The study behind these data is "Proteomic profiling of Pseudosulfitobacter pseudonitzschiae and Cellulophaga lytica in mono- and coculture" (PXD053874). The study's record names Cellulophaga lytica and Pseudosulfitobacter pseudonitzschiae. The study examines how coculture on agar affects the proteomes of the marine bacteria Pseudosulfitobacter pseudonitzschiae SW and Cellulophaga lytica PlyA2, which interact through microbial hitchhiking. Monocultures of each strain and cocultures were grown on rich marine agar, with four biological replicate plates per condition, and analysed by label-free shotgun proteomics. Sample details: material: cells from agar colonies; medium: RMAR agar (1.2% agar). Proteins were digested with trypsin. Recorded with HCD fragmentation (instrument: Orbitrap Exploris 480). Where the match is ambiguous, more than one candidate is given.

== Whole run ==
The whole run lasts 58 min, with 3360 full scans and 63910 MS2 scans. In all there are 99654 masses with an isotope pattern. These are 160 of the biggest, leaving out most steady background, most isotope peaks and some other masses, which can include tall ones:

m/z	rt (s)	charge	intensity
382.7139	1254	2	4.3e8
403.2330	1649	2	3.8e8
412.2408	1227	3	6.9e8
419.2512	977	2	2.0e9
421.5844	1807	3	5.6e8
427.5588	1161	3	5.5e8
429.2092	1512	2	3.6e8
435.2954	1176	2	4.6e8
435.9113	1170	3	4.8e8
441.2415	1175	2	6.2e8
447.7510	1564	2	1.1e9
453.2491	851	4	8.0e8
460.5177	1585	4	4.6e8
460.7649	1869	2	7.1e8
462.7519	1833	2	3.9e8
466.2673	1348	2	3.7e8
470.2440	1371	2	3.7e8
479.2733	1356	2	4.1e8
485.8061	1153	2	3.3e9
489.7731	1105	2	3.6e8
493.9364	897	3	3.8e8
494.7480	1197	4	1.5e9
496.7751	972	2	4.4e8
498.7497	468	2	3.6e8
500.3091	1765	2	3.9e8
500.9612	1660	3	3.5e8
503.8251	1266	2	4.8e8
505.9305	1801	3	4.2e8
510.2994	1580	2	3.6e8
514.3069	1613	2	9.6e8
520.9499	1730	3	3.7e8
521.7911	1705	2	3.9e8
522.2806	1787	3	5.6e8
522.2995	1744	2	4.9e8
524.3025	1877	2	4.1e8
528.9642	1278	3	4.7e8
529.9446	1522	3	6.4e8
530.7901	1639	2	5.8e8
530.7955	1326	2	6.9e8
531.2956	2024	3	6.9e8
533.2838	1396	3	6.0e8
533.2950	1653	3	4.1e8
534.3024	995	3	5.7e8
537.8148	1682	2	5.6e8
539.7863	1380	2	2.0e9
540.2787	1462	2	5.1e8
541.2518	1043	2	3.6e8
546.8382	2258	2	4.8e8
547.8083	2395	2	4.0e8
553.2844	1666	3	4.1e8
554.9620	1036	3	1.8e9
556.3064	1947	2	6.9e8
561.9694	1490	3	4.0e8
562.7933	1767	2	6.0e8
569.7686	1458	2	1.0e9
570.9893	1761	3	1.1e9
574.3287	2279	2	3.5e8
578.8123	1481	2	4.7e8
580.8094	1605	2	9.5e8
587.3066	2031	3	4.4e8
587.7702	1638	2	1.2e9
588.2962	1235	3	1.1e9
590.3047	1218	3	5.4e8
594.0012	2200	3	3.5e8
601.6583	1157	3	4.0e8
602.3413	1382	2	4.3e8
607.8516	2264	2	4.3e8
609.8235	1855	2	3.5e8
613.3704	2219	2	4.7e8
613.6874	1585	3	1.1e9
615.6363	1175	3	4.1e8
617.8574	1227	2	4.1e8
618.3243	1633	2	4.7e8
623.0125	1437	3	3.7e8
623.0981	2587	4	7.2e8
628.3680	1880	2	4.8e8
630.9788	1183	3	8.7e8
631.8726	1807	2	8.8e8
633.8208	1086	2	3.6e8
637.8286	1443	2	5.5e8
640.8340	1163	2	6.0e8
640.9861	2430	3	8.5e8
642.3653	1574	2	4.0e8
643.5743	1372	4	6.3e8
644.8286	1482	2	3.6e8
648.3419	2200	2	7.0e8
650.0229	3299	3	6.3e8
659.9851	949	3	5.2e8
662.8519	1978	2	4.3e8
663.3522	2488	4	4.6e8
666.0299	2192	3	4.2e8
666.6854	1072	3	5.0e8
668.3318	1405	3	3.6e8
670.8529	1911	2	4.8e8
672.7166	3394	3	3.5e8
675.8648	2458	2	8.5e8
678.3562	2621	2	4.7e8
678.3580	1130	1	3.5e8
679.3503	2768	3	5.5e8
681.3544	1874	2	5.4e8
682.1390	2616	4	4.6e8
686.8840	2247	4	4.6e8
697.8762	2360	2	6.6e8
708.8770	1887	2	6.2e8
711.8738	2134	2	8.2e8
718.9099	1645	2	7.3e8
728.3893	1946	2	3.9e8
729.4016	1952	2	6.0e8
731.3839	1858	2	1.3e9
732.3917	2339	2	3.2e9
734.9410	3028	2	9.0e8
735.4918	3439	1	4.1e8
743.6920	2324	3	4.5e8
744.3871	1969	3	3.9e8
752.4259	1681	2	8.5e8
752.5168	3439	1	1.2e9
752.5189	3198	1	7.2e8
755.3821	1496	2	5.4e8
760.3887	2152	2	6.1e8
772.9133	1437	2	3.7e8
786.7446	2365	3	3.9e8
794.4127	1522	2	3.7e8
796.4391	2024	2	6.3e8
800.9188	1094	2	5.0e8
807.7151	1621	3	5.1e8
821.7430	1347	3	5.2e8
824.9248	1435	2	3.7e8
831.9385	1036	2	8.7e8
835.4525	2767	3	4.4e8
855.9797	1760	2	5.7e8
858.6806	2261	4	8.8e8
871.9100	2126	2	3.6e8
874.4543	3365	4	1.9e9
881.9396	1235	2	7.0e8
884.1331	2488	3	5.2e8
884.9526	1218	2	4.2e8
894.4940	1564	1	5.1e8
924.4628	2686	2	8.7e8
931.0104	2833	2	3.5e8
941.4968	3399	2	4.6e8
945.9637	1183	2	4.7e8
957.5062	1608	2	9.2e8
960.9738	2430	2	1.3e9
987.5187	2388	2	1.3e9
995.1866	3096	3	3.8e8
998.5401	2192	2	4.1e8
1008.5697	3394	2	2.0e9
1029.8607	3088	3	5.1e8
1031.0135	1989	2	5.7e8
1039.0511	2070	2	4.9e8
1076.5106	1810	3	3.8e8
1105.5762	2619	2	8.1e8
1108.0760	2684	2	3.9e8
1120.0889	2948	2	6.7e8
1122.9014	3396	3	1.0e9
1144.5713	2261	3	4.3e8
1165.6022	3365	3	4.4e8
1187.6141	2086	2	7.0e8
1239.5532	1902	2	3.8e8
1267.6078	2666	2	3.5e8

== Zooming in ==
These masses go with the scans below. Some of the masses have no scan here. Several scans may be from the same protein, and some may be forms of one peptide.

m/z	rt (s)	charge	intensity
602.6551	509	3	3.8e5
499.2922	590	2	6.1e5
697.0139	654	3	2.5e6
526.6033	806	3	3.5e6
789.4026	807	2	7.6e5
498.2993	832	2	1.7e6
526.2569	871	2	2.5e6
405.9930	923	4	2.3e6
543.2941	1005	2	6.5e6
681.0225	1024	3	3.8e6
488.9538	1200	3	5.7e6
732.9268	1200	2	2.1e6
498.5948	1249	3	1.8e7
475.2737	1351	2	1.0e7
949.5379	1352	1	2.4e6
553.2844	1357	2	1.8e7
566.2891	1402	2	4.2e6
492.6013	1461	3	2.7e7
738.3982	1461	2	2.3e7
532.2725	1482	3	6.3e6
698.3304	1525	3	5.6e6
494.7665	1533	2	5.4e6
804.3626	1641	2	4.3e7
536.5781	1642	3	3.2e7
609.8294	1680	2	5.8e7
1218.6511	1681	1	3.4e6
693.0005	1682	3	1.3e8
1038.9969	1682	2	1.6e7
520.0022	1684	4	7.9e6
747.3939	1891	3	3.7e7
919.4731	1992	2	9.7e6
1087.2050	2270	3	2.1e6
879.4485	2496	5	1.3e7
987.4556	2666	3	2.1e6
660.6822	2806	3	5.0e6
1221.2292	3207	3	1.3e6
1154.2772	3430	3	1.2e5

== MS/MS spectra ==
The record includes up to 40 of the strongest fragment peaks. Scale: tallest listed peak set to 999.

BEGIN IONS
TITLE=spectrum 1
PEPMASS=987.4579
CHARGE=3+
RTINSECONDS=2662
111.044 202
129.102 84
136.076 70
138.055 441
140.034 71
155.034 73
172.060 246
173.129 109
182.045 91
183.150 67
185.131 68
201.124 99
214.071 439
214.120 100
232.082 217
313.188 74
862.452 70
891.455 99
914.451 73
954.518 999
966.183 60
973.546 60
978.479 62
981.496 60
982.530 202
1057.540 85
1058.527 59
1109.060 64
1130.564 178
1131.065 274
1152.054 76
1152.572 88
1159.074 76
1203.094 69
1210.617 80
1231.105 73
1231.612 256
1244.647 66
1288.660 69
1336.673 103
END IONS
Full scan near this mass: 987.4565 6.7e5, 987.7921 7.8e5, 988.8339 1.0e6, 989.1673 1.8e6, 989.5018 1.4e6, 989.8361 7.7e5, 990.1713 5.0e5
Sequence: not identified

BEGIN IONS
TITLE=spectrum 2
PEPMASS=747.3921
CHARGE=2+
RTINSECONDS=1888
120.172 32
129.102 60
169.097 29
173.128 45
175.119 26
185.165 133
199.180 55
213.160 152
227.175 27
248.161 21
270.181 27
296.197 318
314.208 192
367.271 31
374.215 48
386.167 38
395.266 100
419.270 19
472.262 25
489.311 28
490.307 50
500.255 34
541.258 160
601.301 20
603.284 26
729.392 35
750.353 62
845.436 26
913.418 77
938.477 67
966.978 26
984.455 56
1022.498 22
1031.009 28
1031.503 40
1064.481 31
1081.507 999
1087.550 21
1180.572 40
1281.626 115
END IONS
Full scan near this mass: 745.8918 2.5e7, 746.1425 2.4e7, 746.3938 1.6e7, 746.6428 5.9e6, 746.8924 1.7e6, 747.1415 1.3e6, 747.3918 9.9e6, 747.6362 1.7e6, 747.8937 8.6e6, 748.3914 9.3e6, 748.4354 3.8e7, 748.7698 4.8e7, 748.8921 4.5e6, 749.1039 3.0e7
Sequence: unidentified

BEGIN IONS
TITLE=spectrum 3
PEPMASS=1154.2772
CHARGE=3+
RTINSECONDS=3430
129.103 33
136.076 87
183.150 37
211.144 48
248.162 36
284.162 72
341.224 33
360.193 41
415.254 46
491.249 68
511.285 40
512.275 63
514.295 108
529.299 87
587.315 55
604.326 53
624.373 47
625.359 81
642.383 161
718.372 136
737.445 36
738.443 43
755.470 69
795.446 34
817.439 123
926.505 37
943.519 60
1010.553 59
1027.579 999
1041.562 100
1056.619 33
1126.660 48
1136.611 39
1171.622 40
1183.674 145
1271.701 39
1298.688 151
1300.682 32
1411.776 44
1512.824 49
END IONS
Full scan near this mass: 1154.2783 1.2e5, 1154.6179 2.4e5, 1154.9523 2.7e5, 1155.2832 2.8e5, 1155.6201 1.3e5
Sequence: STLLNILGMLDVLDEGTYTLDGVPIVNLNETK
Confidence: 99%
Alternatives: n/a
Assigned peaks: y(9) = 1027.579; b(6) = 642.383; y(12) = 1298.688; y(11) = 1183.674; y(6) = 718.372; y(7) = 817.439; y(9)^2 = 514.295; immonium Y = 136.076; b(5) = 529.299; b(6)-NH3 = 625.359; b(3)-H2O = 284.162; b(7) = 755.470; y(4) = 491.249; b(5)-NH3 = 512.275; b(9) = 943.519; y(9)-NH3 = 1010.553; y(5)-NH3 = 587.315; y(5) = 604.326; y(14) = 1512.824; int(PI) = 211.144; y(10) = 1126.660; b(6)-H2O = 624.373; b(4) = 415.254; y(13) = 1411.776; b(7)-NH3 = 738.443; b(5)-H2O = 511.285; b(11) = 1171.622; y(21)-H2O^2 = 1136.611; b(9)-NH3 = 926.505; int(PI-CO) = 183.150; y(2) = 248.162; b(7)-H2O = 737.445; b(8)-NH3 = 795.446; y(1)-H2O = 129.103; b(10) = 1056.619

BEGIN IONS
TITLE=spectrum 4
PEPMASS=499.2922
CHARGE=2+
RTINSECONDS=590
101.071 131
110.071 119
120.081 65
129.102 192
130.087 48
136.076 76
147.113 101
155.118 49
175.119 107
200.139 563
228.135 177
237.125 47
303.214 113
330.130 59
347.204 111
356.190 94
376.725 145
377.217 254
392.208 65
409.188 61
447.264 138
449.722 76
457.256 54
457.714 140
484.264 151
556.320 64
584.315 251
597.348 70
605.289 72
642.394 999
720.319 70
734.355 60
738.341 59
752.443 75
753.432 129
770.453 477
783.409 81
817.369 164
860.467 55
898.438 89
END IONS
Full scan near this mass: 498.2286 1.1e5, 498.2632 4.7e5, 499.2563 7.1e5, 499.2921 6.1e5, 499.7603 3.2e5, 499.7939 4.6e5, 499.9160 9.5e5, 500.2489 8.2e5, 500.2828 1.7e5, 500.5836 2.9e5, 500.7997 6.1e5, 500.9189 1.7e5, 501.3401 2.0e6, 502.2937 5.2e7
Sequence: NIQPIEKR
Confidence: 50%
Alternatives: n/a
Assigned peaks: y(5) = 642.394; a(2) = 200.139; y(6) = 770.453; y(6)-NH3^2 = 377.217; b(2) = 228.135; y(6)-H2O^2 = 376.725; immonium Q = 101.071; y(6)-NH3 = 753.432; y(2) = 303.214; y(1) = 175.119; b(3) = 356.190; y(6)-H2O = 752.443
Likely co-fragmented peptide: VDDALHATR, 2+, precursor 499.26. Ions: b(3) = 330.130; y(3) = 347.204; y(4) = 484.264; y(5) = 597.348; y(7) = 783.409; y(8) = 898.438

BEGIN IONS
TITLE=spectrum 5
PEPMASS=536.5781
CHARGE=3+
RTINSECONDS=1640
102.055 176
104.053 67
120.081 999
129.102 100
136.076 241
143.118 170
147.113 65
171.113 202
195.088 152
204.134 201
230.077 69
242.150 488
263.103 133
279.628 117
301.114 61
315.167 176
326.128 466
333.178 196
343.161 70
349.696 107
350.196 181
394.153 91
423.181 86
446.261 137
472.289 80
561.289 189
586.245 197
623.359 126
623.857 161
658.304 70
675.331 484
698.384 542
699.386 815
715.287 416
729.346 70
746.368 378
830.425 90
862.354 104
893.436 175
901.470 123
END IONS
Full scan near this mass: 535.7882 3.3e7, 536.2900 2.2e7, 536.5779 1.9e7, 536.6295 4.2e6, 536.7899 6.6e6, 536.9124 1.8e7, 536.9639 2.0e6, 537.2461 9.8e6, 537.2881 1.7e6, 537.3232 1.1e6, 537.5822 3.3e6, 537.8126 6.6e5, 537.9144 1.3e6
Sequence: GHMPYEFANDIEGK
Confidence: 99%
Alternatives: n/a
Assigned peaks: immonium F = 120.081; y(6) = 675.331; b(3) = 326.128; b(6) = 715.287; y(7) = 746.368; immonium Y = 136.076; y(2) = 204.134; b(5) = 586.245; y(3) = 333.178; y(5) = 561.289; immonium E = 102.055; y(3)-H2O = 315.167; y(8) = 893.436; b(2) = 195.088; y(4) = 446.261; b(7) = 862.354; y(1)-H2O = 129.102; b(4) = 423.181; y(6)-NH3 = 658.304; int(NDI) = 343.161; y(7)-NH3 = 729.346; int(ND) = 230.077; immonium M = 104.053; y(1) = 147.113; int(AND) = 301.114

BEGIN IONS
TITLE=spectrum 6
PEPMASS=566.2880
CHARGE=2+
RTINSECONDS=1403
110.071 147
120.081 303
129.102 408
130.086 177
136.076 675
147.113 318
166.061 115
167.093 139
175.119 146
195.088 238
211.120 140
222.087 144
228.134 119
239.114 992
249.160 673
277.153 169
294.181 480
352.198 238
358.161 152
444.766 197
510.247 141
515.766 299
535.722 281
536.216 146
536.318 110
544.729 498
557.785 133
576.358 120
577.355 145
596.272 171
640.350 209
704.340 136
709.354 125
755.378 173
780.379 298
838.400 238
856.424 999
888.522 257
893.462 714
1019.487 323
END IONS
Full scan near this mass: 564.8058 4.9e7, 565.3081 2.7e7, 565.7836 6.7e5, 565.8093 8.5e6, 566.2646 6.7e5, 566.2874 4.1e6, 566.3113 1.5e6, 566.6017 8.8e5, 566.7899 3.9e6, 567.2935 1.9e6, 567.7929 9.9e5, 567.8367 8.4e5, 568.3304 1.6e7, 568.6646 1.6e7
Sequence: THIEDLEFK
Confidence: 99%
Alternatives: n/a
Assigned peaks: b(2) = 239.114; y(7) = 893.462; y(2) = 294.181; y(1)-H2O = 129.102; y(1) = 147.113; immonium F = 120.081; y(8)^2 = 515.766; y(6) = 780.379; b(3) = 352.198; b(7) = 838.400; y(1)-NH3 = 130.086; b(5) = 596.272; y(2)-NH3 = 277.153; int(IED) = 358.161; immonium H = 110.071; a(2) = 211.120; b(6) = 709.354

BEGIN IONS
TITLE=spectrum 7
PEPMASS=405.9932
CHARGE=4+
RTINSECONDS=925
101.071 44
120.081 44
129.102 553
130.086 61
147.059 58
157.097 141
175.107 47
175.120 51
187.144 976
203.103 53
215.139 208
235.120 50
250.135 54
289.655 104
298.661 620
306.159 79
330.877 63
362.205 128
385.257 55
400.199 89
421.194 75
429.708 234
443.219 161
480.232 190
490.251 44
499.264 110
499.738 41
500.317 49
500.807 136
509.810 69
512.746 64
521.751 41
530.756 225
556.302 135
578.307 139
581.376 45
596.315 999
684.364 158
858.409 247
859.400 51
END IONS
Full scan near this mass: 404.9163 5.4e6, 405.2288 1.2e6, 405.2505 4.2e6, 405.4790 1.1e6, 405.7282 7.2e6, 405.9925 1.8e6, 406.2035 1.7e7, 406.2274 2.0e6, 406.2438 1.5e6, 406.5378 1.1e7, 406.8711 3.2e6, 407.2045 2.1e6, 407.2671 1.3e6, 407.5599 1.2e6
Sequence: RIVHLKDGVIVEDK
Confidence: 60%
Alternatives: n/a
Assigned peaks: y(1)-H2O = 129.102; b(9)-H2O^2 = 500.807; b(9)^2 = 509.810; y(1)-NH3 = 130.086; y(4) = 490.251

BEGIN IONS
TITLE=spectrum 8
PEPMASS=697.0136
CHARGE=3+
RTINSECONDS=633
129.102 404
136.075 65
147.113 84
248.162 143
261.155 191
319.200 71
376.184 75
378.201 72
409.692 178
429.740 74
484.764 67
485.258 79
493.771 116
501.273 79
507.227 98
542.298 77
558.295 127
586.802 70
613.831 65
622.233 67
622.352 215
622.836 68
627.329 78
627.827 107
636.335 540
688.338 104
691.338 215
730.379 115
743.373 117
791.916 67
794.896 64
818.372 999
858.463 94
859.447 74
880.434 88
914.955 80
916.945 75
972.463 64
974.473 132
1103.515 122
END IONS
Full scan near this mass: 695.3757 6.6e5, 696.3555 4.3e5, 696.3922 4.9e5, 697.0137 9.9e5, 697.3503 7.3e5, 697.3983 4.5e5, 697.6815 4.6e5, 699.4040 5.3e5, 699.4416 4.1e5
Sequence: unassigned

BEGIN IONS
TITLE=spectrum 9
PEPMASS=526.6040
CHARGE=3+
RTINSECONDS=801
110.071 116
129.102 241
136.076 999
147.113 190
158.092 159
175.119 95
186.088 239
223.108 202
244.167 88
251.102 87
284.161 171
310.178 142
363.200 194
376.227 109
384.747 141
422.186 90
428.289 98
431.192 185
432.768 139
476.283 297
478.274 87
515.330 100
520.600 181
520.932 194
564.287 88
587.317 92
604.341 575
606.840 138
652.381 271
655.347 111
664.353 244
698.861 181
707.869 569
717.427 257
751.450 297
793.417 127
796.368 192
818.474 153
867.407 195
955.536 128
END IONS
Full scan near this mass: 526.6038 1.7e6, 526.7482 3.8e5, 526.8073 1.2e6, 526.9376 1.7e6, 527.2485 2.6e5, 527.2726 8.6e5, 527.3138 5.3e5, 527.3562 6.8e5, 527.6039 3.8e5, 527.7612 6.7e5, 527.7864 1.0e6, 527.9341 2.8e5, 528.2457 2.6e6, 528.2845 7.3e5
Sequence: YSDKEHTLQITSR
Confidence: 99%
Alternatives: n/a
Assigned peaks: immonium Y = 136.076; y(5) = 604.341; y(12)^2 = 707.869; y(4) = 476.283; y(6) = 717.427; y(11)^2 = 664.353; a(2) = 223.108; y(3) = 363.200; prec-NH3^3 = 520.932; b(7)^2 = 431.192; y(12)-H2O^2 = 698.861; prec-H2O^3 = 520.600; y(1)-NH3 = 158.092; y(7) = 818.474; y(10)^2 = 606.840; y(8) = 955.536; immonium H = 110.071; y(11)-H2O^2 = 655.347; y(1) = 175.119; y(5)-NH3 = 587.317; b(7)-H2O^2 = 422.186; b(2) = 251.102; y(8)^2 = 478.274
Likely co-fragmented peptide: STIVHSPAIK, 2+, precursor 526.81. Ions: y(1) = 147.113; y(4) = 428.289; y(6) = 652.381; y(7) = 751.450; b(8) = 793.417

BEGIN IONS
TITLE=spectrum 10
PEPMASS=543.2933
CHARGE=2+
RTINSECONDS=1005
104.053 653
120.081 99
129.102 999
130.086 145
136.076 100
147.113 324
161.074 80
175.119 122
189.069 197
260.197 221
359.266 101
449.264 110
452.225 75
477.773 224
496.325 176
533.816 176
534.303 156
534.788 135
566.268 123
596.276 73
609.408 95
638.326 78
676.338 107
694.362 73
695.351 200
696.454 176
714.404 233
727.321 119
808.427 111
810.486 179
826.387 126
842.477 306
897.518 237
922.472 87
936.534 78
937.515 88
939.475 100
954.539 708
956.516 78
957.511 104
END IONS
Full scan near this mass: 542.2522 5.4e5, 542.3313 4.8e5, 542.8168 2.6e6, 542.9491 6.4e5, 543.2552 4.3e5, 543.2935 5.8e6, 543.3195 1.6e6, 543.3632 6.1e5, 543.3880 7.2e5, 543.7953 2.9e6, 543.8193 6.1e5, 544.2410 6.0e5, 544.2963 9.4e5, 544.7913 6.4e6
Sequence: MGSNSLHVLK
Confidence: 99%
Alternatives: n/a
Assigned peaks: y(1)-H2O = 129.102; y(9) = 954.539; immonium M = 104.053; y(1) = 147.113; y(8) = 897.518; y(9)^2 = 477.773; y(2) = 260.197; b(2) = 189.069; y(7) = 810.486; y(4) = 496.325; y(1)-NH3 = 130.086; b(8) = 826.387; b(7) = 727.321; y(8)^2 = 449.264; y(3) = 359.266; b(9) = 939.475; y(5) = 609.408; y(9)-NH3 = 937.515; a(2) = 161.074; y(9)-H2O = 936.534; int(NSLH) = 452.225

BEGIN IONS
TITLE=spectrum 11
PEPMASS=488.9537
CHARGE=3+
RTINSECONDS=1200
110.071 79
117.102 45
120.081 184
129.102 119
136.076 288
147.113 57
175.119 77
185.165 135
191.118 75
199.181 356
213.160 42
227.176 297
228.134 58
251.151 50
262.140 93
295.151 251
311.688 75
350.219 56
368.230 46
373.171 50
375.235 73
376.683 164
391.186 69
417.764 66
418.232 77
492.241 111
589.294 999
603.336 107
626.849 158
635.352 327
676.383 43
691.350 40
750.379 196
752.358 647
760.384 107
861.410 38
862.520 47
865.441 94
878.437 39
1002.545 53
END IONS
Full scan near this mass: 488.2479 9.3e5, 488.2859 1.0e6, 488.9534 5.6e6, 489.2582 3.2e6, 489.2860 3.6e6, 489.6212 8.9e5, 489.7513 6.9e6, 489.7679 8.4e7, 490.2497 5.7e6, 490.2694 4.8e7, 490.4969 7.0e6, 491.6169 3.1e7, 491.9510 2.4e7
Sequence: IVHLKDGVIVEDK
Confidence: 99%
Alternatives: n/a
Assigned peaks: y(11)^2 = 626.849; a(2) = 185.165; y(1)-H2O = 129.102; y(5) = 603.336; y(2) = 262.140; immonium H = 110.071; y(11)^3 = 418.232; y(3) = 391.186; y(1) = 147.113; b(3) = 350.219; y(9) = 1002.545; y(3)-H2O = 373.171; b(8) = 862.520; y(12)^2 = 676.383; b(2) = 213.160

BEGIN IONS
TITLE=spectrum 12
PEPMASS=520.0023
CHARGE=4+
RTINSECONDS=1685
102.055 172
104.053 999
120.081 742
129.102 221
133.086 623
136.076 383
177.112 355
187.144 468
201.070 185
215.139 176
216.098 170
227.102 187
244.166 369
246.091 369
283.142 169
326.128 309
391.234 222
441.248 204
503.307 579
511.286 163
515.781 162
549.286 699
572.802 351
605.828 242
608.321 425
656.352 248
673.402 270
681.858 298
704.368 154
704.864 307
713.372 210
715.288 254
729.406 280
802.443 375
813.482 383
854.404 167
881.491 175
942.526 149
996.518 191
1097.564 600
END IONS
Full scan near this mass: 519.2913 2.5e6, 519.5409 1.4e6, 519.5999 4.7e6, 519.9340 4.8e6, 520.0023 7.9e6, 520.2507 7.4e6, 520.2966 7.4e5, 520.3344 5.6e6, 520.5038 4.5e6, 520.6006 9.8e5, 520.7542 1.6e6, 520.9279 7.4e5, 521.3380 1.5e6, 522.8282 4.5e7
Compared with scan 5, the neutral mass is about 469.27 Da heavier. The peaks in common include that scan's b(3) and b(6). Shifted by that mass: scan 5's y(2) to 673.402 (y(6) here), y(3) to 802.443 (y(7) here).
Sequence: GHMPYEFANDIEGKELAR
Confidence: 90%
Alternatives: n/a
Assigned peaks: immonium M = 104.053; immonium F = 120.081; y(11)^2 = 608.321; immonium Y = 136.076; y(7) = 802.443; y(10)^2 = 572.802; b(3) = 326.128; y(12)^2 = 681.858; y(6) = 673.402; b(6) = 715.288; immonium E = 102.055; y(9)^2 = 515.781
Likely co-fragmented peptide: MNTITDTNFKFPK, 3+, precursor 519.60. Ions: y(2) = 244.166; b(2) = 246.091; y(3) = 391.234; y(7) = 881.491; y(8) = 996.518; y(9) = 1097.564

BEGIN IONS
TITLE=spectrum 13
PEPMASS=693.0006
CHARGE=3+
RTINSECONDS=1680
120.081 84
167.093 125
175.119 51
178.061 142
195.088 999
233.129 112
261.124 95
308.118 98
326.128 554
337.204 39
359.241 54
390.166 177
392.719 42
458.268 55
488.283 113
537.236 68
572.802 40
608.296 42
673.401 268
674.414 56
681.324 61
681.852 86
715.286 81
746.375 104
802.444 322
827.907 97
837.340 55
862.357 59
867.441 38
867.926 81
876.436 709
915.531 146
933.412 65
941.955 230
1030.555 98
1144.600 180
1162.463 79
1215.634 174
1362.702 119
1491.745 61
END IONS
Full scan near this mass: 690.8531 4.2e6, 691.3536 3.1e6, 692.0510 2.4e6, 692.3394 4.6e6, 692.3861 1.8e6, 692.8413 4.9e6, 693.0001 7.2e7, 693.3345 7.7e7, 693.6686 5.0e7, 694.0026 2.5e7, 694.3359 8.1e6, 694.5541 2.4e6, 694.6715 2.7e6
Same neutral mass as scan 12, at another charge and at about the same time. Recurring here: scan 12's b(3), b(6), y(6), y(7), y(10)^2 and y(12)^2.
Sequence: GHMPYEFANDIEGKELAR
Confidence: 99%
Alternatives: n/a
Assigned peaks: b(2) = 195.088; y(15)^2 = 876.436; b(3) = 326.128; y(7) = 802.444; y(6) = 673.401; y(16)^2 = 941.955; y(10) = 1144.600; int(PYE) = 390.166; y(11) = 1215.634; y(8) = 915.531; a(2) = 167.093; y(12) = 1362.702; y(4) = 488.283; int(PY-CO) = 233.129; y(13)^2 = 746.375; y(9) = 1030.555; b(3)-H2O = 308.118; y(14)^2 = 827.907; int(PY) = 261.124; y(12)^2 = 681.852; immonium F = 120.081; y(15)-NH3^2 = 867.926; b(6) = 715.286; b(10) = 1162.463; int(PYEF) = 537.236; y(13) = 1491.745; b(7) = 862.357; y(8)^2 = 458.268; y(3) = 359.241; y(1) = 175.119; y(7)-H2O^2 = 392.719; y(10)^2 = 572.802; y(6)^2 = 337.204

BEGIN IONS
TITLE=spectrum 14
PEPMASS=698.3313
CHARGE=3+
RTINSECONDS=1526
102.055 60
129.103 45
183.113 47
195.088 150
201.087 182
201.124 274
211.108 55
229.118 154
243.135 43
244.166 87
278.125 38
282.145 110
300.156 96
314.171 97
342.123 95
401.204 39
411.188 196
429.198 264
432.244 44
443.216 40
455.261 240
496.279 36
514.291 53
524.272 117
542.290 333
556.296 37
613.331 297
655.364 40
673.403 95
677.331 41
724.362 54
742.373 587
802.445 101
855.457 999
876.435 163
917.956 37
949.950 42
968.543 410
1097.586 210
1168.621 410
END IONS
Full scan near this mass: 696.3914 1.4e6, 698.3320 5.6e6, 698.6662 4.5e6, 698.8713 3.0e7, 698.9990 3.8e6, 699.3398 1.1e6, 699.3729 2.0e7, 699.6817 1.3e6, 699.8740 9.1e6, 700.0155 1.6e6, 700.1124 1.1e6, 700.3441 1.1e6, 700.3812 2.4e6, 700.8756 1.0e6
Against scan 12, this peptide measures about 15.99 Da heavier. The peaks in common include that scan's y(6) and y(7). Shifted by that mass: scan 12's b(3) to 342.123.
Sequence: GHM(ox)PYEFANDIEGKELAR
Confidence: 60%
Alternatives: n/a
Assigned peaks: y(15)^2 = 876.435; b(2) = 195.088; y(7) = 802.445; b(3) = 342.123; y(6) = 673.403; immonium E = 102.055; y(16)^2 = 949.950; b(3)-CH4SO = 278.125; y(16)-CH4SO^2 = 917.956

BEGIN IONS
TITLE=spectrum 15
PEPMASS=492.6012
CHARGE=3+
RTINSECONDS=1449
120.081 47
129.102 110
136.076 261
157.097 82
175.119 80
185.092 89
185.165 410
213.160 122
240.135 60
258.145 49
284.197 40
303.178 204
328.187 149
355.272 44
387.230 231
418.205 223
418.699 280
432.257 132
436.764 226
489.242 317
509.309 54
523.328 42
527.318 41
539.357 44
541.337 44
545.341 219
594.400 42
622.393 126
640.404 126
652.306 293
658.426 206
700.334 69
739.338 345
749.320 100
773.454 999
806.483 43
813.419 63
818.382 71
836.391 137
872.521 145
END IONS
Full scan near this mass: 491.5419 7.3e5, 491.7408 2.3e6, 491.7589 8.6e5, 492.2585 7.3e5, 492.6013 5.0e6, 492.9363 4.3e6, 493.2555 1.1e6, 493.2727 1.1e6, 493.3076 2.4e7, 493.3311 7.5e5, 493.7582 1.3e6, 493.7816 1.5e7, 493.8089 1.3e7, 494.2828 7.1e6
Sequence: EKILGVPSYADAGR
Confidence: 99%
Alternatives: n/a
Assigned peaks: y(7) = 739.338; y(5) = 489.242; y(6) = 652.306; y(8)^2 = 418.699; immonium Y = 136.076; y(4) = 418.205; y(3) = 303.178; y(8) = 836.391; b(6) = 640.404; b(6)-H2O = 622.393; int(GV-CO) = 129.102; int(PS) = 185.092; int(GV) = 157.097; y(1) = 175.119; y(8)-H2O = 818.382; b(2)-H2O = 240.135; b(2) = 258.145; b(5) = 541.337; int(KIL) = 355.272; b(8)-H2O = 806.483; b(5)-H2O = 523.328; int(ILG) = 284.197
Likely co-fragmented peptide: LVDLLKER, 2+, precursor 493.31. Ions: b(2) = 213.160; b(3) = 328.187; y(3) = 432.257; y(4) = 545.341; y(5) = 658.426; y(6) = 773.454; y(7) = 872.521

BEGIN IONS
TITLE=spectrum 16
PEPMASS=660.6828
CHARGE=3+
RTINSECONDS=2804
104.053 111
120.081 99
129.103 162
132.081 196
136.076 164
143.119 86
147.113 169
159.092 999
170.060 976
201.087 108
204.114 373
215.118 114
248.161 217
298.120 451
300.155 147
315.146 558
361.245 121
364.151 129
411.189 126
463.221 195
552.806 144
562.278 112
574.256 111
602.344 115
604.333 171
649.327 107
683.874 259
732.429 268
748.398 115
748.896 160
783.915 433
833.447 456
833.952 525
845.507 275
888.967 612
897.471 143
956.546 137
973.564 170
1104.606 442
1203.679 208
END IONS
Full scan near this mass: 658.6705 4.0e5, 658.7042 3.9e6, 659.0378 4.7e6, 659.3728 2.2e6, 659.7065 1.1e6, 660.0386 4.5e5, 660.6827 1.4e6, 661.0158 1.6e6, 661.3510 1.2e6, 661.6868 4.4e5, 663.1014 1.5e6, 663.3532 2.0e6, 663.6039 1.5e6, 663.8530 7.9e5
Sequence: WQVAEYVMQLKQDLTK
Confidence: 99%
Alternatives: n/a
Assigned peaks: immonium W = 159.092; y(15)-NH3^2 = 888.967; b(2) = 315.146; y(14)^2 isotope = 833.952; y(14)^2 = 833.447; b(2)-NH3 = 298.120; y(9) = 1104.606; y(13)^2 = 783.915; y(7) = 845.507; y(6) = 732.429; y(11)^2 = 683.874; y(2) = 248.161; y(10) = 1203.679; int(VAEY) = 463.221; y(5) = 604.333; y(8) = 973.564; y(1) = 147.113; immonium Y = 136.076; y(1)-H2O = 129.103; y(12)^2 isotope = 748.896; int(VAE) = 300.155; y(9)^2 = 552.806; y(15)^2 = 897.471; y(8)-NH3 = 956.546; int(AEY) = 364.151; y(3) = 361.245; y(12)^2 = 748.398; y(10)^2 = 602.344; immonium M = 104.053; int(AE) = 201.087

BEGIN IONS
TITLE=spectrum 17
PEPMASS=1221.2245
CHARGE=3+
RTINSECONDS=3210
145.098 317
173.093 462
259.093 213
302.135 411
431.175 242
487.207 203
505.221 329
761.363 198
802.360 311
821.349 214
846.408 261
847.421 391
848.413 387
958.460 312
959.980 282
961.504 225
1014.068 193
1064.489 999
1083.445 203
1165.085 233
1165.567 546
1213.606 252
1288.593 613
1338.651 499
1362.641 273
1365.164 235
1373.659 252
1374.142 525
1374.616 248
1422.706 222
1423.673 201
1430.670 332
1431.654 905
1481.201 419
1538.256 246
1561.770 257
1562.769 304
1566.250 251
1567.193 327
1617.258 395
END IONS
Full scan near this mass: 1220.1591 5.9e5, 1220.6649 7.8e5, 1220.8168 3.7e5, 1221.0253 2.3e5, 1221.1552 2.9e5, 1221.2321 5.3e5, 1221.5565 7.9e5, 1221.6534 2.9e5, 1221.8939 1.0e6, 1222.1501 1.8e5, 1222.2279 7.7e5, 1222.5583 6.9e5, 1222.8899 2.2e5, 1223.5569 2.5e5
Sequence: TAEETGNVDAVMDGQIDPFLKAYLMMMGQKNED
Confidence: 90%
Alternatives: n/a
Assigned peaks: b(2) = 173.093; b(3) = 302.135; y(25)^2 = 1430.670; y(4) = 505.221; a(2) = 145.098; y(16)^2 = 958.460; b(8) = 802.360; b(4) = 431.175; y(7) = 821.349; y(9) = 1083.445

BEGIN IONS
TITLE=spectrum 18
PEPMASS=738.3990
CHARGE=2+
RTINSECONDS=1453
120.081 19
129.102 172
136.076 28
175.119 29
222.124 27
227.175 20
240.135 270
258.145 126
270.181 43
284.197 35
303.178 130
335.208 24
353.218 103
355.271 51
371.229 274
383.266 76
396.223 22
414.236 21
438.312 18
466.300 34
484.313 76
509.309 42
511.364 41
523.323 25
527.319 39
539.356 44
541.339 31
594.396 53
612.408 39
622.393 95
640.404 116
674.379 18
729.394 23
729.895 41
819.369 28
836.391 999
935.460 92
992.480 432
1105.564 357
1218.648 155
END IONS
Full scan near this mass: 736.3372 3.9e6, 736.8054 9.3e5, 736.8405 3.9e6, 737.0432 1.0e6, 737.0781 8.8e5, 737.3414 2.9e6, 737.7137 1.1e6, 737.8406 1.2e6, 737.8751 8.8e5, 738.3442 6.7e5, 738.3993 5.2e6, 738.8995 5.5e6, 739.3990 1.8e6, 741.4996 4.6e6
The same neutral mass as scan 15, in a different charge state and at about the same time. Recurring here: scan 15's b(2), b(5), b(6), y(1), y(3) and y(8).
Sequence: EKILGVPSYADAGR
Confidence: 99%
Alternatives: n/a
Assigned peaks: y(8) = 836.391; y(10) = 992.480; y(11) = 1105.564; b(3) = 371.229; b(2)-H2O = 240.135; y(12) = 1218.648; y(3) = 303.178; b(2) = 258.145; b(6) = 640.404; b(3)-H2O = 353.218; b(6)-H2O = 622.393; y(9) = 935.460; b(4) = 484.313; int(ILGV) = 383.266; int(KIL) = 355.271; int(LGV) = 270.181; a(6) = 612.408; int(ILG) = 284.197; b(4)-H2O = 466.300; b(5) = 541.339; y(1) = 175.119; y(8)-NH3 = 819.369; immonium Y = 136.076; b(5)-H2O = 523.323; prec-H2O^2 = 729.394; int(IL) = 227.175

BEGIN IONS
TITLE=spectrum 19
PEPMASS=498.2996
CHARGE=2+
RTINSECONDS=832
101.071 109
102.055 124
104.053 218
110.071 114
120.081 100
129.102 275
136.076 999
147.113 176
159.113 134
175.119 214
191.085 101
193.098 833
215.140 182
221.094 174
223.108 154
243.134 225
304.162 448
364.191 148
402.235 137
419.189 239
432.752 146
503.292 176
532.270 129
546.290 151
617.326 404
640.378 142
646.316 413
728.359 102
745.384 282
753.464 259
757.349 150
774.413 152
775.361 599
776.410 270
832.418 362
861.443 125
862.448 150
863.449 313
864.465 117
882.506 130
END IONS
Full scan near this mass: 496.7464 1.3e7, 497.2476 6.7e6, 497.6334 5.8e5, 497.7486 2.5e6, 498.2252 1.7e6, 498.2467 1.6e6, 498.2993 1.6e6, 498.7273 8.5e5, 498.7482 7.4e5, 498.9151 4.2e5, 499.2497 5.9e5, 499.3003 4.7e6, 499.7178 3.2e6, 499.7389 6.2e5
Sequence: IEIKDLHK
Confidence: 90%
Alternatives: n/a
Assigned peaks: y(1)-H2O = 129.102; y(6) = 753.464; b(2) = 243.134; a(2) = 215.140; y(1) = 147.113; y(7)-H2O^2 = 432.752; y(5) = 640.378; y(7) = 882.506; immonium E = 102.055; immonium H = 110.071
Likely co-fragmented peptide: GYENIDER, 2+, precursor 498.22. Ions: y(1) = 175.119; b(2) = 221.094; y(2) = 304.162; y(3) = 419.189; y(4) = 532.270; y(5) = 646.316; y(6) = 775.361

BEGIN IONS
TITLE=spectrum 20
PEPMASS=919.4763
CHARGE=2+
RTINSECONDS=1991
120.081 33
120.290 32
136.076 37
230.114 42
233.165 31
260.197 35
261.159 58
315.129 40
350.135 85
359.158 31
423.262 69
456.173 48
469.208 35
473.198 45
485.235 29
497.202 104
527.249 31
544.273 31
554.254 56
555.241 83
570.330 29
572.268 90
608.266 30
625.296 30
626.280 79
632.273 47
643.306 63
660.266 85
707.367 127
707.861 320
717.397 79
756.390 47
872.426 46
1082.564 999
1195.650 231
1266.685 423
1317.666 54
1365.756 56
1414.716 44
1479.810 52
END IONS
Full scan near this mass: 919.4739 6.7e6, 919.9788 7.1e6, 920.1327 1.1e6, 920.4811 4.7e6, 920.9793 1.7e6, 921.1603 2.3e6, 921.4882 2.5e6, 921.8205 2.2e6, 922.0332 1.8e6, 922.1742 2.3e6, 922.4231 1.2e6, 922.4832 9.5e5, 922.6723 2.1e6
Sequence: SAAENVALPLYYQGVSR
Confidence: 90%
Alternatives: n/a
Assigned peaks: y(9) = 1082.564; y(11) = 1266.685; y(10) = 1195.650; b(6) = 572.268; b(6)-NH3 = 555.241; b(7)-NH3 = 626.280; b(7) = 643.306; y(12) = 1365.756; b(6)-H2O = 554.254; y(13) = 1479.810; b(5)-NH3 = 456.173; b(8) = 756.390; y(7) = 872.426; b(5) = 473.198; b(3) = 230.114; int(AEN) = 315.129; immonium Y = 136.076; b(4) = 359.158; a(6) = 544.273; b(7)-H2O = 625.296

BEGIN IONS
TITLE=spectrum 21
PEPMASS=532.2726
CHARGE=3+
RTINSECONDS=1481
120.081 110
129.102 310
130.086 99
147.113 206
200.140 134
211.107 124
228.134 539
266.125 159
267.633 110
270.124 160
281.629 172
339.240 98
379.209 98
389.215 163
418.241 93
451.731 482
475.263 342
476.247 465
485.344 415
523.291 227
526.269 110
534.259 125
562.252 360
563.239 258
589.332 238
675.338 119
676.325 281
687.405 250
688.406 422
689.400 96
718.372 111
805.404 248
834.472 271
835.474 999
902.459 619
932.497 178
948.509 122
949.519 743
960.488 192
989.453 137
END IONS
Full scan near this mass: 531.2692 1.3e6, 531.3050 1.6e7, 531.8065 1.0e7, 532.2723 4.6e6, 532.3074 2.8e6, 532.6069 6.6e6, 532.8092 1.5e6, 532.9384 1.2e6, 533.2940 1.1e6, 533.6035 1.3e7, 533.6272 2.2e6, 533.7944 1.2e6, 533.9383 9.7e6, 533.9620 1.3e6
Sequence: QWAGHLPSELSGGQK
Confidence: 99%
Alternatives: n/a
Assigned peaks: y(9) = 902.459; y(9)^2 = 451.731; y(5) = 476.247; b(5)-H2O = 562.252; y(1)-H2O = 129.102; b(6)-NH3 = 676.325; b(5)-NH3 = 563.239; y(8) = 805.404; y(6) = 589.332; y(1) = 147.113; b(5)-H2O^2 = 281.629; y(4) = 389.215; int(AGH) = 266.125; b(9)-NH3 = 989.453; b(6)-H2O = 675.338; y(7) = 718.372; prec-H2O^3 = 526.269; y(1)-NH3 = 130.086; int(AGHL) = 379.209
Likely co-fragmented peptide: INFSDPLKK, 2+, precursor 531.30. Ions: b(2) = 228.134; y(4) = 485.344; y(6) = 687.405; y(7) = 834.472; y(8) = 948.509

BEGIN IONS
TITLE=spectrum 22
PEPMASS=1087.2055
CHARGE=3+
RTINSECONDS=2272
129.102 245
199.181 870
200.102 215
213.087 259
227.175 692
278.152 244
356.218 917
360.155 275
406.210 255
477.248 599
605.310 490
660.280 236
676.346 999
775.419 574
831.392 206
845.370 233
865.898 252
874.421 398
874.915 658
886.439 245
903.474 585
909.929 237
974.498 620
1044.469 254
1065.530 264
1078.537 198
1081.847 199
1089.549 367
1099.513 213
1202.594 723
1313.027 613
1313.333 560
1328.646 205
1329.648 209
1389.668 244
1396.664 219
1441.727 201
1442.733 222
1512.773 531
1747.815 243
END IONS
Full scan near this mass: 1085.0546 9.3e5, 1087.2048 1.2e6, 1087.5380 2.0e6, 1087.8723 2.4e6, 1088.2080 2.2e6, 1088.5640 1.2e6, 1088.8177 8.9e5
Sequence: LIEIENEEEKTLAPDFWNNAQVAQAQMK
Confidence: 99%
Alternatives: n/a
Assigned peaks: y(6) = 676.346; b(3) = 356.218; a(2) = 199.181; y(11) = 1202.594; b(2) = 227.175; y(15)^2 isotope = 874.915; y(9) = 974.498; y(4) = 477.248; y(8) = 903.474; y(7) = 775.419; b(13) = 1512.773; y(5) = 605.310; y(15)^2 = 874.421; int(PDF) = 360.155; int(PD) = 213.087; y(3) = 406.210; y(15)-NH3^2 = 865.898; y(8)-NH3 = 886.439; y(1)-H2O = 129.102; y(2) = 278.152; y(15) = 1747.815; y(16)^2 = 909.929; int(PDFWN) = 660.280; b(12) isotope = 1442.733; int(AQ) = 200.102; b(9) = 1099.513; b(11) isotope = 1329.648; b(11) = 1328.646; b(12) = 1441.727

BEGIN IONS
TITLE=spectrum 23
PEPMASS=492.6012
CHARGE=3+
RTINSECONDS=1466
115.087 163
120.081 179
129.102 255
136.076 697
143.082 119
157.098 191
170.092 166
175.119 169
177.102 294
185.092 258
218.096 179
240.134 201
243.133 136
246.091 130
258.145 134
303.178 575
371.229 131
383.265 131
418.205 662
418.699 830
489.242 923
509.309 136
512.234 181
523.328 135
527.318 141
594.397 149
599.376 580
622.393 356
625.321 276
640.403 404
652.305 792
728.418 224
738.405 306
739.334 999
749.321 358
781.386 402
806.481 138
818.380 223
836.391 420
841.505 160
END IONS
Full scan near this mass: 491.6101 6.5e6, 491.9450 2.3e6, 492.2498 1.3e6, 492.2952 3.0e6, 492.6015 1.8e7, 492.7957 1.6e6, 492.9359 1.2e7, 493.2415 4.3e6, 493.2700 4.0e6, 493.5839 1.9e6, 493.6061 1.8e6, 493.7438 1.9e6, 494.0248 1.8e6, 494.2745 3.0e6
The same precursor as scan 15 and at about the same time. The peaks in common include that scan's y(1), y(3), y(4), y(5), y(6), y(7), y(8) and y(8)^2.
Sequence: EKILGVPSYADAGR
Confidence: 99%
Alternatives: n/a
Assigned peaks: y(7) = 739.334; y(5) = 489.242; y(8)^2 = 418.699; y(6) = 652.305; immonium Y = 136.076; y(4) = 418.205; y(3) = 303.178; y(8) = 836.391; b(6) = 640.403; b(6)-H2O = 622.393; int(PS) = 185.092; int(GV-CO) = 129.102; y(8)-H2O = 818.380; b(2)-H2O = 240.134; int(GV) = 157.098; y(1) = 175.119; b(8)-H2O = 806.481; b(5)-H2O = 523.328; b(2) = 258.145; b(3) = 371.229; int(ILGV) = 383.265

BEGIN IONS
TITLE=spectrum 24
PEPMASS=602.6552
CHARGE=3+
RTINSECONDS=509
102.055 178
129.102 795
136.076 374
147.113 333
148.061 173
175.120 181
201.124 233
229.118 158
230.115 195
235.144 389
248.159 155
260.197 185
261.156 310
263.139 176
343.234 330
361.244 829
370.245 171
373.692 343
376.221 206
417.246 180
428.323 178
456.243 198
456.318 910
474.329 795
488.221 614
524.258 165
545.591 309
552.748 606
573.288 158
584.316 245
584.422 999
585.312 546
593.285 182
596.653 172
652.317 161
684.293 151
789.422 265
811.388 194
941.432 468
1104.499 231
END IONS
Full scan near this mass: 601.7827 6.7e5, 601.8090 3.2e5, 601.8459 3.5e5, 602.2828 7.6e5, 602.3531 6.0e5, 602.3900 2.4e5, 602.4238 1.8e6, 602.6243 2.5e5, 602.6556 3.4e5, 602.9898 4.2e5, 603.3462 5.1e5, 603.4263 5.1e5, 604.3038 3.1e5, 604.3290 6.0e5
Sequence: none found

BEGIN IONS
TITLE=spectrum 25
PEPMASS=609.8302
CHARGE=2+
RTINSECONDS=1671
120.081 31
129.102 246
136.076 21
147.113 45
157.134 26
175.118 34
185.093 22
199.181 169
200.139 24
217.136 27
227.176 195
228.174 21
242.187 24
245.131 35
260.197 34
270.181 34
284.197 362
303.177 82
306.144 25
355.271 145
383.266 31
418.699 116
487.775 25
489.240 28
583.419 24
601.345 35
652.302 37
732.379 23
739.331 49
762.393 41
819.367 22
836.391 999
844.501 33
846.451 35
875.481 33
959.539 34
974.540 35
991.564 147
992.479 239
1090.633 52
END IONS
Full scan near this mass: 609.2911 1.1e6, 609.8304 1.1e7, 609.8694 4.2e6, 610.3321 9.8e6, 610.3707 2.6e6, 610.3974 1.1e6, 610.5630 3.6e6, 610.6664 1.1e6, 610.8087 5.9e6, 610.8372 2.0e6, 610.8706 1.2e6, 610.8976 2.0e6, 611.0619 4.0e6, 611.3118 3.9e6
Against scan 15, this peptide measures about 257.14 Da lighter. The peaks in common include scan 15's y(1), y(3), y(5), y(6), y(7), y(8) and y(8)^2. Shifted by that mass: scan 15's b(5) to 284.197 (b(3) here), b(6) to 383.266 (b(4) here).
Sequence: ILGVPSYADAGR
Confidence: 99%
Alternatives: n/a
Assigned peaks: y(8) = 836.391; b(3) = 284.197; y(10) = 992.479; b(2) = 227.176; a(2) = 199.181; a(4) = 355.271; y(8)^2 = 418.699; y(3) = 303.177; y(7) = 739.331; y(6) = 652.302; int(LGV) = 270.181; y(1) = 175.118; b(4) = 383.266; y(5) = 489.240; y(8)-NH3 = 819.367; int(PS) = 185.093; immonium Y = 136.076

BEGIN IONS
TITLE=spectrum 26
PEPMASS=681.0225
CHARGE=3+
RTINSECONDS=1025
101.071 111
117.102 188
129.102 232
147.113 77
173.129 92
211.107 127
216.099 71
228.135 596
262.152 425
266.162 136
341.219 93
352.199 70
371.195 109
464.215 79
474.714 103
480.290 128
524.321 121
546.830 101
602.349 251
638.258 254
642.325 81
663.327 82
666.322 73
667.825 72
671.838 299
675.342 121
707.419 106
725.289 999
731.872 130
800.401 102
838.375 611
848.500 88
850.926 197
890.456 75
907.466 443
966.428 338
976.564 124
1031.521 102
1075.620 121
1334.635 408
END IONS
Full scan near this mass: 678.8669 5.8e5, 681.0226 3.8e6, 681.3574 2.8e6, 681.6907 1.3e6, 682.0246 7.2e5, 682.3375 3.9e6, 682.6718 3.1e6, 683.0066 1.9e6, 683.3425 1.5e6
Sequence: VQLTHKPTGIQISC[+71.0371]SDSR
Confidence: 90%
Alternatives: n/a
Assigned peaks: y(6) = 725.289; y(7) = 838.375; b(2) = 228.135; y(16)^2 = 907.466; y(2) = 262.152; y(12) = 1334.635; y(8) = 966.428; y(5) = 638.258; b(11)^2 = 602.349; y(15)^2 = 850.926; int(HK) = 266.162; y(13)^2 = 731.872; b(2)-NH3 = 211.107; prec-NH3^3 = 675.342; b(10) = 1075.620; immonium Q = 101.071; b(6) = 707.419; y(8)-H2O^2 = 474.714; y(14)^2 = 800.401; b(3) = 341.219; y(4) = 464.215; b(16)^2 = 890.456; y(12)^2 = 667.825; int(LTH) = 352.199

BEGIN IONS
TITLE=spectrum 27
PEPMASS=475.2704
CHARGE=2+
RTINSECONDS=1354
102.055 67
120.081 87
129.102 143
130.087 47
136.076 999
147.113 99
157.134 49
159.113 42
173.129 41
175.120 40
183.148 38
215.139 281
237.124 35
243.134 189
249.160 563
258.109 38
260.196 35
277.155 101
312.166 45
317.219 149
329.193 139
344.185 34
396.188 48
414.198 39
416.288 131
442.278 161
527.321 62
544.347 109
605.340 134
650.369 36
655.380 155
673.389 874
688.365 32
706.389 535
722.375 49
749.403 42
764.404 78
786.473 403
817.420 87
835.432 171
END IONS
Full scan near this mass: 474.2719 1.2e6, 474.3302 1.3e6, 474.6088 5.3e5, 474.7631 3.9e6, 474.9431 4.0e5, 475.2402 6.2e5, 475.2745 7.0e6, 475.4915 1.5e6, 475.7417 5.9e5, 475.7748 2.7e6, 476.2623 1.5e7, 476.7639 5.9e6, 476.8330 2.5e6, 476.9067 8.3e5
Sequence: YLEQVGLK
Confidence: 99%
Alternatives: n/a
Assigned peaks: immonium Y = 136.076; y(6) = 673.389; a(2) = 249.160; y(7) = 786.473; int(LE-CO) = 215.139; int(LE) = 243.134; y(6)-H2O = 655.380; y(3) = 317.219; y(1)-H2O = 129.102; y(4) = 416.288; y(5) = 544.347; b(2) = 277.155; y(1) = 147.113; immonium E = 102.055; y(5)-NH3 = 527.321; y(1)-NH3 = 130.087; int(EQVG) = 414.198; int(EQ) = 258.109; y(2) = 260.196

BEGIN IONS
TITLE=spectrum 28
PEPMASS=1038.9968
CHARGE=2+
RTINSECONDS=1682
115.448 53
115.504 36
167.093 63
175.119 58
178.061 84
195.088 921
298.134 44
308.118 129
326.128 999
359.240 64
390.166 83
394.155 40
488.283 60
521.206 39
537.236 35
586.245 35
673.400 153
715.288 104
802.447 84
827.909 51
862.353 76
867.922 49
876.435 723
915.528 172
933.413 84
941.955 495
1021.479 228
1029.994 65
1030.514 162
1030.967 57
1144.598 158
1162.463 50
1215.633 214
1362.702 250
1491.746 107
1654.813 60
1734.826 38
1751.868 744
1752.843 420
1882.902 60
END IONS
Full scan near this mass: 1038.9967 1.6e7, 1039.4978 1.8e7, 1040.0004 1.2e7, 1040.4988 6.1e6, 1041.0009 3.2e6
The same neutral mass as scan 13, in a different charge state and at about the same time. The peaks in common include scan 13's y(8), y(10), y(11), y(12), y(13), y(14)^2, y(15)^2 and y(16)^2.
Sequence: GHMPYEFANDIEGKELAR
Confidence: 99%
Alternatives: n/a
Assigned peaks: b(3) = 326.128; b(2) = 195.088; y(15) = 1751.868; y(15)^2 = 876.435; y(16)^2 = 941.955; y(12) = 1362.702; y(11) = 1215.633; y(8) = 915.528; y(10) = 1144.598; y(6) = 673.400; b(3)-H2O = 308.118; y(13) = 1491.746; b(6) = 715.288; y(7) = 802.447; int(PYE) = 390.166; b(7) = 862.353; prec-H2O^2 = 1029.994; y(3) = 359.240; a(2) = 167.093; y(14) = 1654.813; y(4) = 488.283; y(16) = 1882.902; y(1) = 175.119; y(14)^2 = 827.909; b(10) = 1162.463; y(15)-NH3^2 = 867.922; a(3) = 298.134; int(MPYE) = 521.206; y(15)-NH3 = 1734.826; int(PYEF) = 537.236; b(5) = 586.245

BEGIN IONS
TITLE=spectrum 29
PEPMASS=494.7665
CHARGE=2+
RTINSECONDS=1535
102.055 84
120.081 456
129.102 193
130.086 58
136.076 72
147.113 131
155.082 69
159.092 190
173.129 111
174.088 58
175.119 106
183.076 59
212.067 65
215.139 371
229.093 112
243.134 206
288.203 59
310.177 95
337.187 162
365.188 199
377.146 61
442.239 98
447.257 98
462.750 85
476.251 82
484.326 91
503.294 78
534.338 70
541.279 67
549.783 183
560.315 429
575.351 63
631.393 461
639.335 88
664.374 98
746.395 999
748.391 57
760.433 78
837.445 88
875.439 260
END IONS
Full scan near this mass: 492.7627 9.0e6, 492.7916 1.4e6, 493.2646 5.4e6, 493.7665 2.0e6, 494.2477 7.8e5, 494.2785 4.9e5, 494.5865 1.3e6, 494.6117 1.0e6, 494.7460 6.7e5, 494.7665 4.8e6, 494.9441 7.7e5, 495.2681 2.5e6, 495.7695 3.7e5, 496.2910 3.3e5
Sequence: IEWGSQIR
Confidence: 99%
Alternatives: n/a
Assigned peaks: y(6) = 746.395; y(5) = 560.315; a(2) = 215.139; y(7) = 875.439; b(2) = 243.134; y(6)-NH3^2 = 365.188; immonium W = 159.092; y(1) = 175.119; immonium E = 102.055; y(4) = 503.294; y(2) = 288.203

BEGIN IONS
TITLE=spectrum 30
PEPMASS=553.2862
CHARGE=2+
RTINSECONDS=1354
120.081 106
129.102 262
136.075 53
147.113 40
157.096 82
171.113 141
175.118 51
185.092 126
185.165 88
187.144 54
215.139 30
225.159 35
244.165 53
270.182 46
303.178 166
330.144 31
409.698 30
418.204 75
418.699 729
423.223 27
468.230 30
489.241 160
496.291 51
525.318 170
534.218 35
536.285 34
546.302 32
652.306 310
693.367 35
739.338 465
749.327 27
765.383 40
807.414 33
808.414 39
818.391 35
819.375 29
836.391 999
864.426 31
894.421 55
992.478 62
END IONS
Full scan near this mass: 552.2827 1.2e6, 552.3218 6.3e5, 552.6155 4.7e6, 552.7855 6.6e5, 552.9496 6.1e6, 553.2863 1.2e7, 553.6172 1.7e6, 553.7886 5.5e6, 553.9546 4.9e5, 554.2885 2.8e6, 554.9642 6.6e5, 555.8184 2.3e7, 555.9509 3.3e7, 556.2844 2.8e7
Relative to scan 25, this peptide measures about 113.09 Da lighter. The peaks in common include scan 25's y(1), y(3), y(5), y(6), y(7), y(8), y(8)^2 and y(10). Moved by the same mass: scan 25's b(3) to 171.113 (b(2) here), b(4) to 270.182 (b(3) here).
Sequence: LGVPSYADAGR
Confidence: 99%
Alternatives: n/a
Assigned peaks: y(8) = 836.391; y(8)^2 = 418.699; y(7) = 739.338; y(6) = 652.306; int(GV-CO) = 129.102; y(3) = 303.178; y(5) = 489.241; b(2) = 171.113; int(PS) = 185.092; int(GV) = 157.096; y(4) = 418.204; y(10) = 992.478; immonium Y = 136.075; y(1) = 175.118; b(3) = 270.182; int(PSYAD) = 534.218; y(8)-H2O^2 = 409.698; y(9)^2 = 468.230

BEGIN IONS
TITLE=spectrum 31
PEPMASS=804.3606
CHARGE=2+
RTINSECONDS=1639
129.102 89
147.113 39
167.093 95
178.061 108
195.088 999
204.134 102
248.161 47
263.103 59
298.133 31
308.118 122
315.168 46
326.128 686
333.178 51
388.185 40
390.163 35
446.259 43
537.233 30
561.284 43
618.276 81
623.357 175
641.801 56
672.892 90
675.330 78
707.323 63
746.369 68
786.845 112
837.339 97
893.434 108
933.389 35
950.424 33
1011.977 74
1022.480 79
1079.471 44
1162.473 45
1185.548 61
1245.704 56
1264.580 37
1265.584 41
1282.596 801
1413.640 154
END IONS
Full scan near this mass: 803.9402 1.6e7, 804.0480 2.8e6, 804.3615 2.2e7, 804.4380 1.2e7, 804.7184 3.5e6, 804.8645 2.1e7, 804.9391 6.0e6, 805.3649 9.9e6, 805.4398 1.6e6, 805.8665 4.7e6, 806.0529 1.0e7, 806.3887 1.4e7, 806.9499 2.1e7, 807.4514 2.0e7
The same neutral mass as scan 5, at another charge and at about the same time. Recurring here: that scan's y(1), y(2), y(3), y(4), y(5), y(6), y(7) and y(8).
Sequence: GHMPYEFANDIEGK
Confidence: 99%
Alternatives: n/a
Assigned peaks: b(2) = 195.088; y(11) = 1282.596; b(3) = 326.128; y(12) = 1413.640; b(3)-H2O = 308.118; y(8) = 893.434; y(2) = 204.134; a(2) = 167.093; y(1)-H2O = 129.102; y(9) = 1022.480; y(6) = 675.330; y(7) = 746.369; y(12)^2 = 707.323; y(10) = 1185.548; y(11)^2 = 641.801; y(3) = 333.178; y(3)-H2O = 315.168; b(10) = 1162.473; y(5) = 561.284; y(4) = 446.259; y(11)-NH3 = 1265.584; y(1) = 147.113; y(11)-H2O = 1264.580; int(PYE) = 390.163; b(8) = 933.389; a(3) = 298.133; int(PYEF) = 537.233

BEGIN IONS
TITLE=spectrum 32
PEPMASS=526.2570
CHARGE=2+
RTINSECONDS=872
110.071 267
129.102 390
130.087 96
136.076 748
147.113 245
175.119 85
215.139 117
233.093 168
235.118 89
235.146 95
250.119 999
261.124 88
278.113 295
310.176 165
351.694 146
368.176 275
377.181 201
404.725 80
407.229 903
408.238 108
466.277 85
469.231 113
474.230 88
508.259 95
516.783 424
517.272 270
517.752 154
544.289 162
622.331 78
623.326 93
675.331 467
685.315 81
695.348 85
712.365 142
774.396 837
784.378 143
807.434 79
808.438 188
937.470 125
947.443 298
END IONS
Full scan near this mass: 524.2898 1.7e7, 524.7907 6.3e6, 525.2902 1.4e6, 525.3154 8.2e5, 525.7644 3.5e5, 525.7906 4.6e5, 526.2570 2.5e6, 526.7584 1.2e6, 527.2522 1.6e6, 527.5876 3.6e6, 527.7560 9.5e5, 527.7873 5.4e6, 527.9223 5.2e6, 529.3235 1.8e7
Sequence: NYVMHPYK
Confidence: 99%
Alternatives: n/a
Assigned peaks: a(2) = 250.119; y(3) = 407.229; y(6) = 774.396; immonium Y = 136.076; y(5) = 675.331; y(1)-H2O = 129.102; b(2) = 278.113; int(VMH) = 368.176; immonium H = 110.071; y(1) = 147.113; b(3) = 377.181; y(2) = 310.176; y(4) = 544.289; y(7) = 937.470; y(7)^2 = 469.231; y(1)-NH3 = 130.087; int(HP) = 235.118; int(PY) = 261.124

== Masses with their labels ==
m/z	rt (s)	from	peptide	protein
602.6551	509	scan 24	unlabelled	-
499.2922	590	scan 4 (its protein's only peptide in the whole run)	NIQPIEKR (uncertain)	DUF2339 domain-containing protein (F0R9I5), if the peptide is right (rests on one peptide)
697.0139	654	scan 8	unlabelled	-
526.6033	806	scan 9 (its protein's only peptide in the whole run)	YSDKEHTLQITSR	Peptidase E (F0RAP4) (rests on one peptide)
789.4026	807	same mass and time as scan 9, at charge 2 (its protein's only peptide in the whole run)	YSDKEHTLQITSR	Peptidase E (F0RAP4) (rests on one peptide)
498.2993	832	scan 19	IEIKDLHK	Phosphonate-transporting ATPase (F0RCL6)
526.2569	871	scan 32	NYVMHPYK	prfB
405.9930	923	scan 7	RIVHLKDGVIVEDK (uncertain)	Phosphonate-transporting ATPase (F0RCL6), if the peptide is right
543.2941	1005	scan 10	MGSNSLHVLK	Phosphonate-transporting ATPase (F0RCL6)
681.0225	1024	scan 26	VQLTHKPTGIQISC[+71.0371]SDSR	prfB
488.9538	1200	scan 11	IVHLKDGVIVEDK	Phosphonate-transporting ATPase (F0RCL6)
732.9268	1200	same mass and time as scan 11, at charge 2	IVHLKDGVIVEDK	Phosphonate-transporting ATPase (F0RCL6)
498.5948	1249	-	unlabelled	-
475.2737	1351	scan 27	YLEQVGLK	Phosphonate-transporting ATPase (F0RCL6)
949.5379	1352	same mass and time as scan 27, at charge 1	YLEQVGLK	Phosphonate-transporting ATPase (F0RCL6)
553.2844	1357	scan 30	LGVPSYADAGR	Cytochrome c class I (F0RCI6)
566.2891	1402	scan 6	THIEDLEFK	prfB
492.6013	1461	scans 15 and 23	EKILGVPSYADAGR	Cytochrome c class I (F0RCI6)
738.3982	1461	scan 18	EKILGVPSYADAGR	Cytochrome c class I (F0RCI6)
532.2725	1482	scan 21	QWAGHLPSELSGGQK	Phosphonate-transporting ATPase (F0RCL6)
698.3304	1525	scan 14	GHM(ox)PYEFANDIEGKELAR (uncertain)	Cytochrome c class I (F0RCI6), if the peptide is right
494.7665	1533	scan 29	IEWGSQIR	prfB
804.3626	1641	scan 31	GHMPYEFANDIEGK	Cytochrome c class I (F0RCI6)
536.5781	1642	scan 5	GHMPYEFANDIEGK	Cytochrome c class I (F0RCI6)
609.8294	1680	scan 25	ILGVPSYADAGR	Cytochrome c class I (F0RCI6)
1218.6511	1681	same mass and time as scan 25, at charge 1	ILGVPSYADAGR	Cytochrome c class I (F0RCI6)
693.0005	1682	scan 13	GHMPYEFANDIEGKELAR	Cytochrome c class I (F0RCI6)
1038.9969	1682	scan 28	GHMPYEFANDIEGKELAR	Cytochrome c class I (F0RCI6)
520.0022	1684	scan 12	GHMPYEFANDIEGKELAR	Cytochrome c class I (F0RCI6)
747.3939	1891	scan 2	unlabelled	-
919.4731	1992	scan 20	SAAENVALPLYYQGVSR	Phosphonate-transporting ATPase (F0RCL6)
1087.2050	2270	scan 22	LIEIENEEEKTLAPDFWNNAQVAQAQMK	prfB
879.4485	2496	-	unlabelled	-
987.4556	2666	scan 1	unlabelled	-
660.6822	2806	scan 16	WQVAEYVMQLKQDLTK	Cytochrome c class I (F0RCI6)
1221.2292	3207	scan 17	TAEETGNVDAVMDGQIDPFLKAYLMMMGQKNED	prfB
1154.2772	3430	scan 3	STLLNILGMLDVLDEGTYTLDGVPIVNLNETK	Phosphonate-transporting ATPase (F0RCL6)

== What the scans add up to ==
- Scans 3, 10, 11, 19, 20, 21 and 27: 7 peptides of Phosphonate-transporting ATPase (Celly_1890, F0RCL6). These scans cover residues 2-9, 13-22, 45-76, 99-115, 125-147 and 210-222 of its 233 residues. Scan 7 may belong here too.
- Scans 5, 12, 13, 15, 16, 18, 23, 25, 28, 30 and 31: 6 peptides of Cytochrome c class I (Celly_1860, F0RCI6). These scans cover residues 66-83, 127-140 and 171-186 of its 186 residues. Scan 14 may belong here too.
- Scans 6, 17, 22, 26, 29 and 32: 6 peptides of Peptide chain release factor 2 (prfB, F0RAG7). These scans cover residues 27-54, 102-110, 255-272, 311-326 and 333-365 of its 365 residues.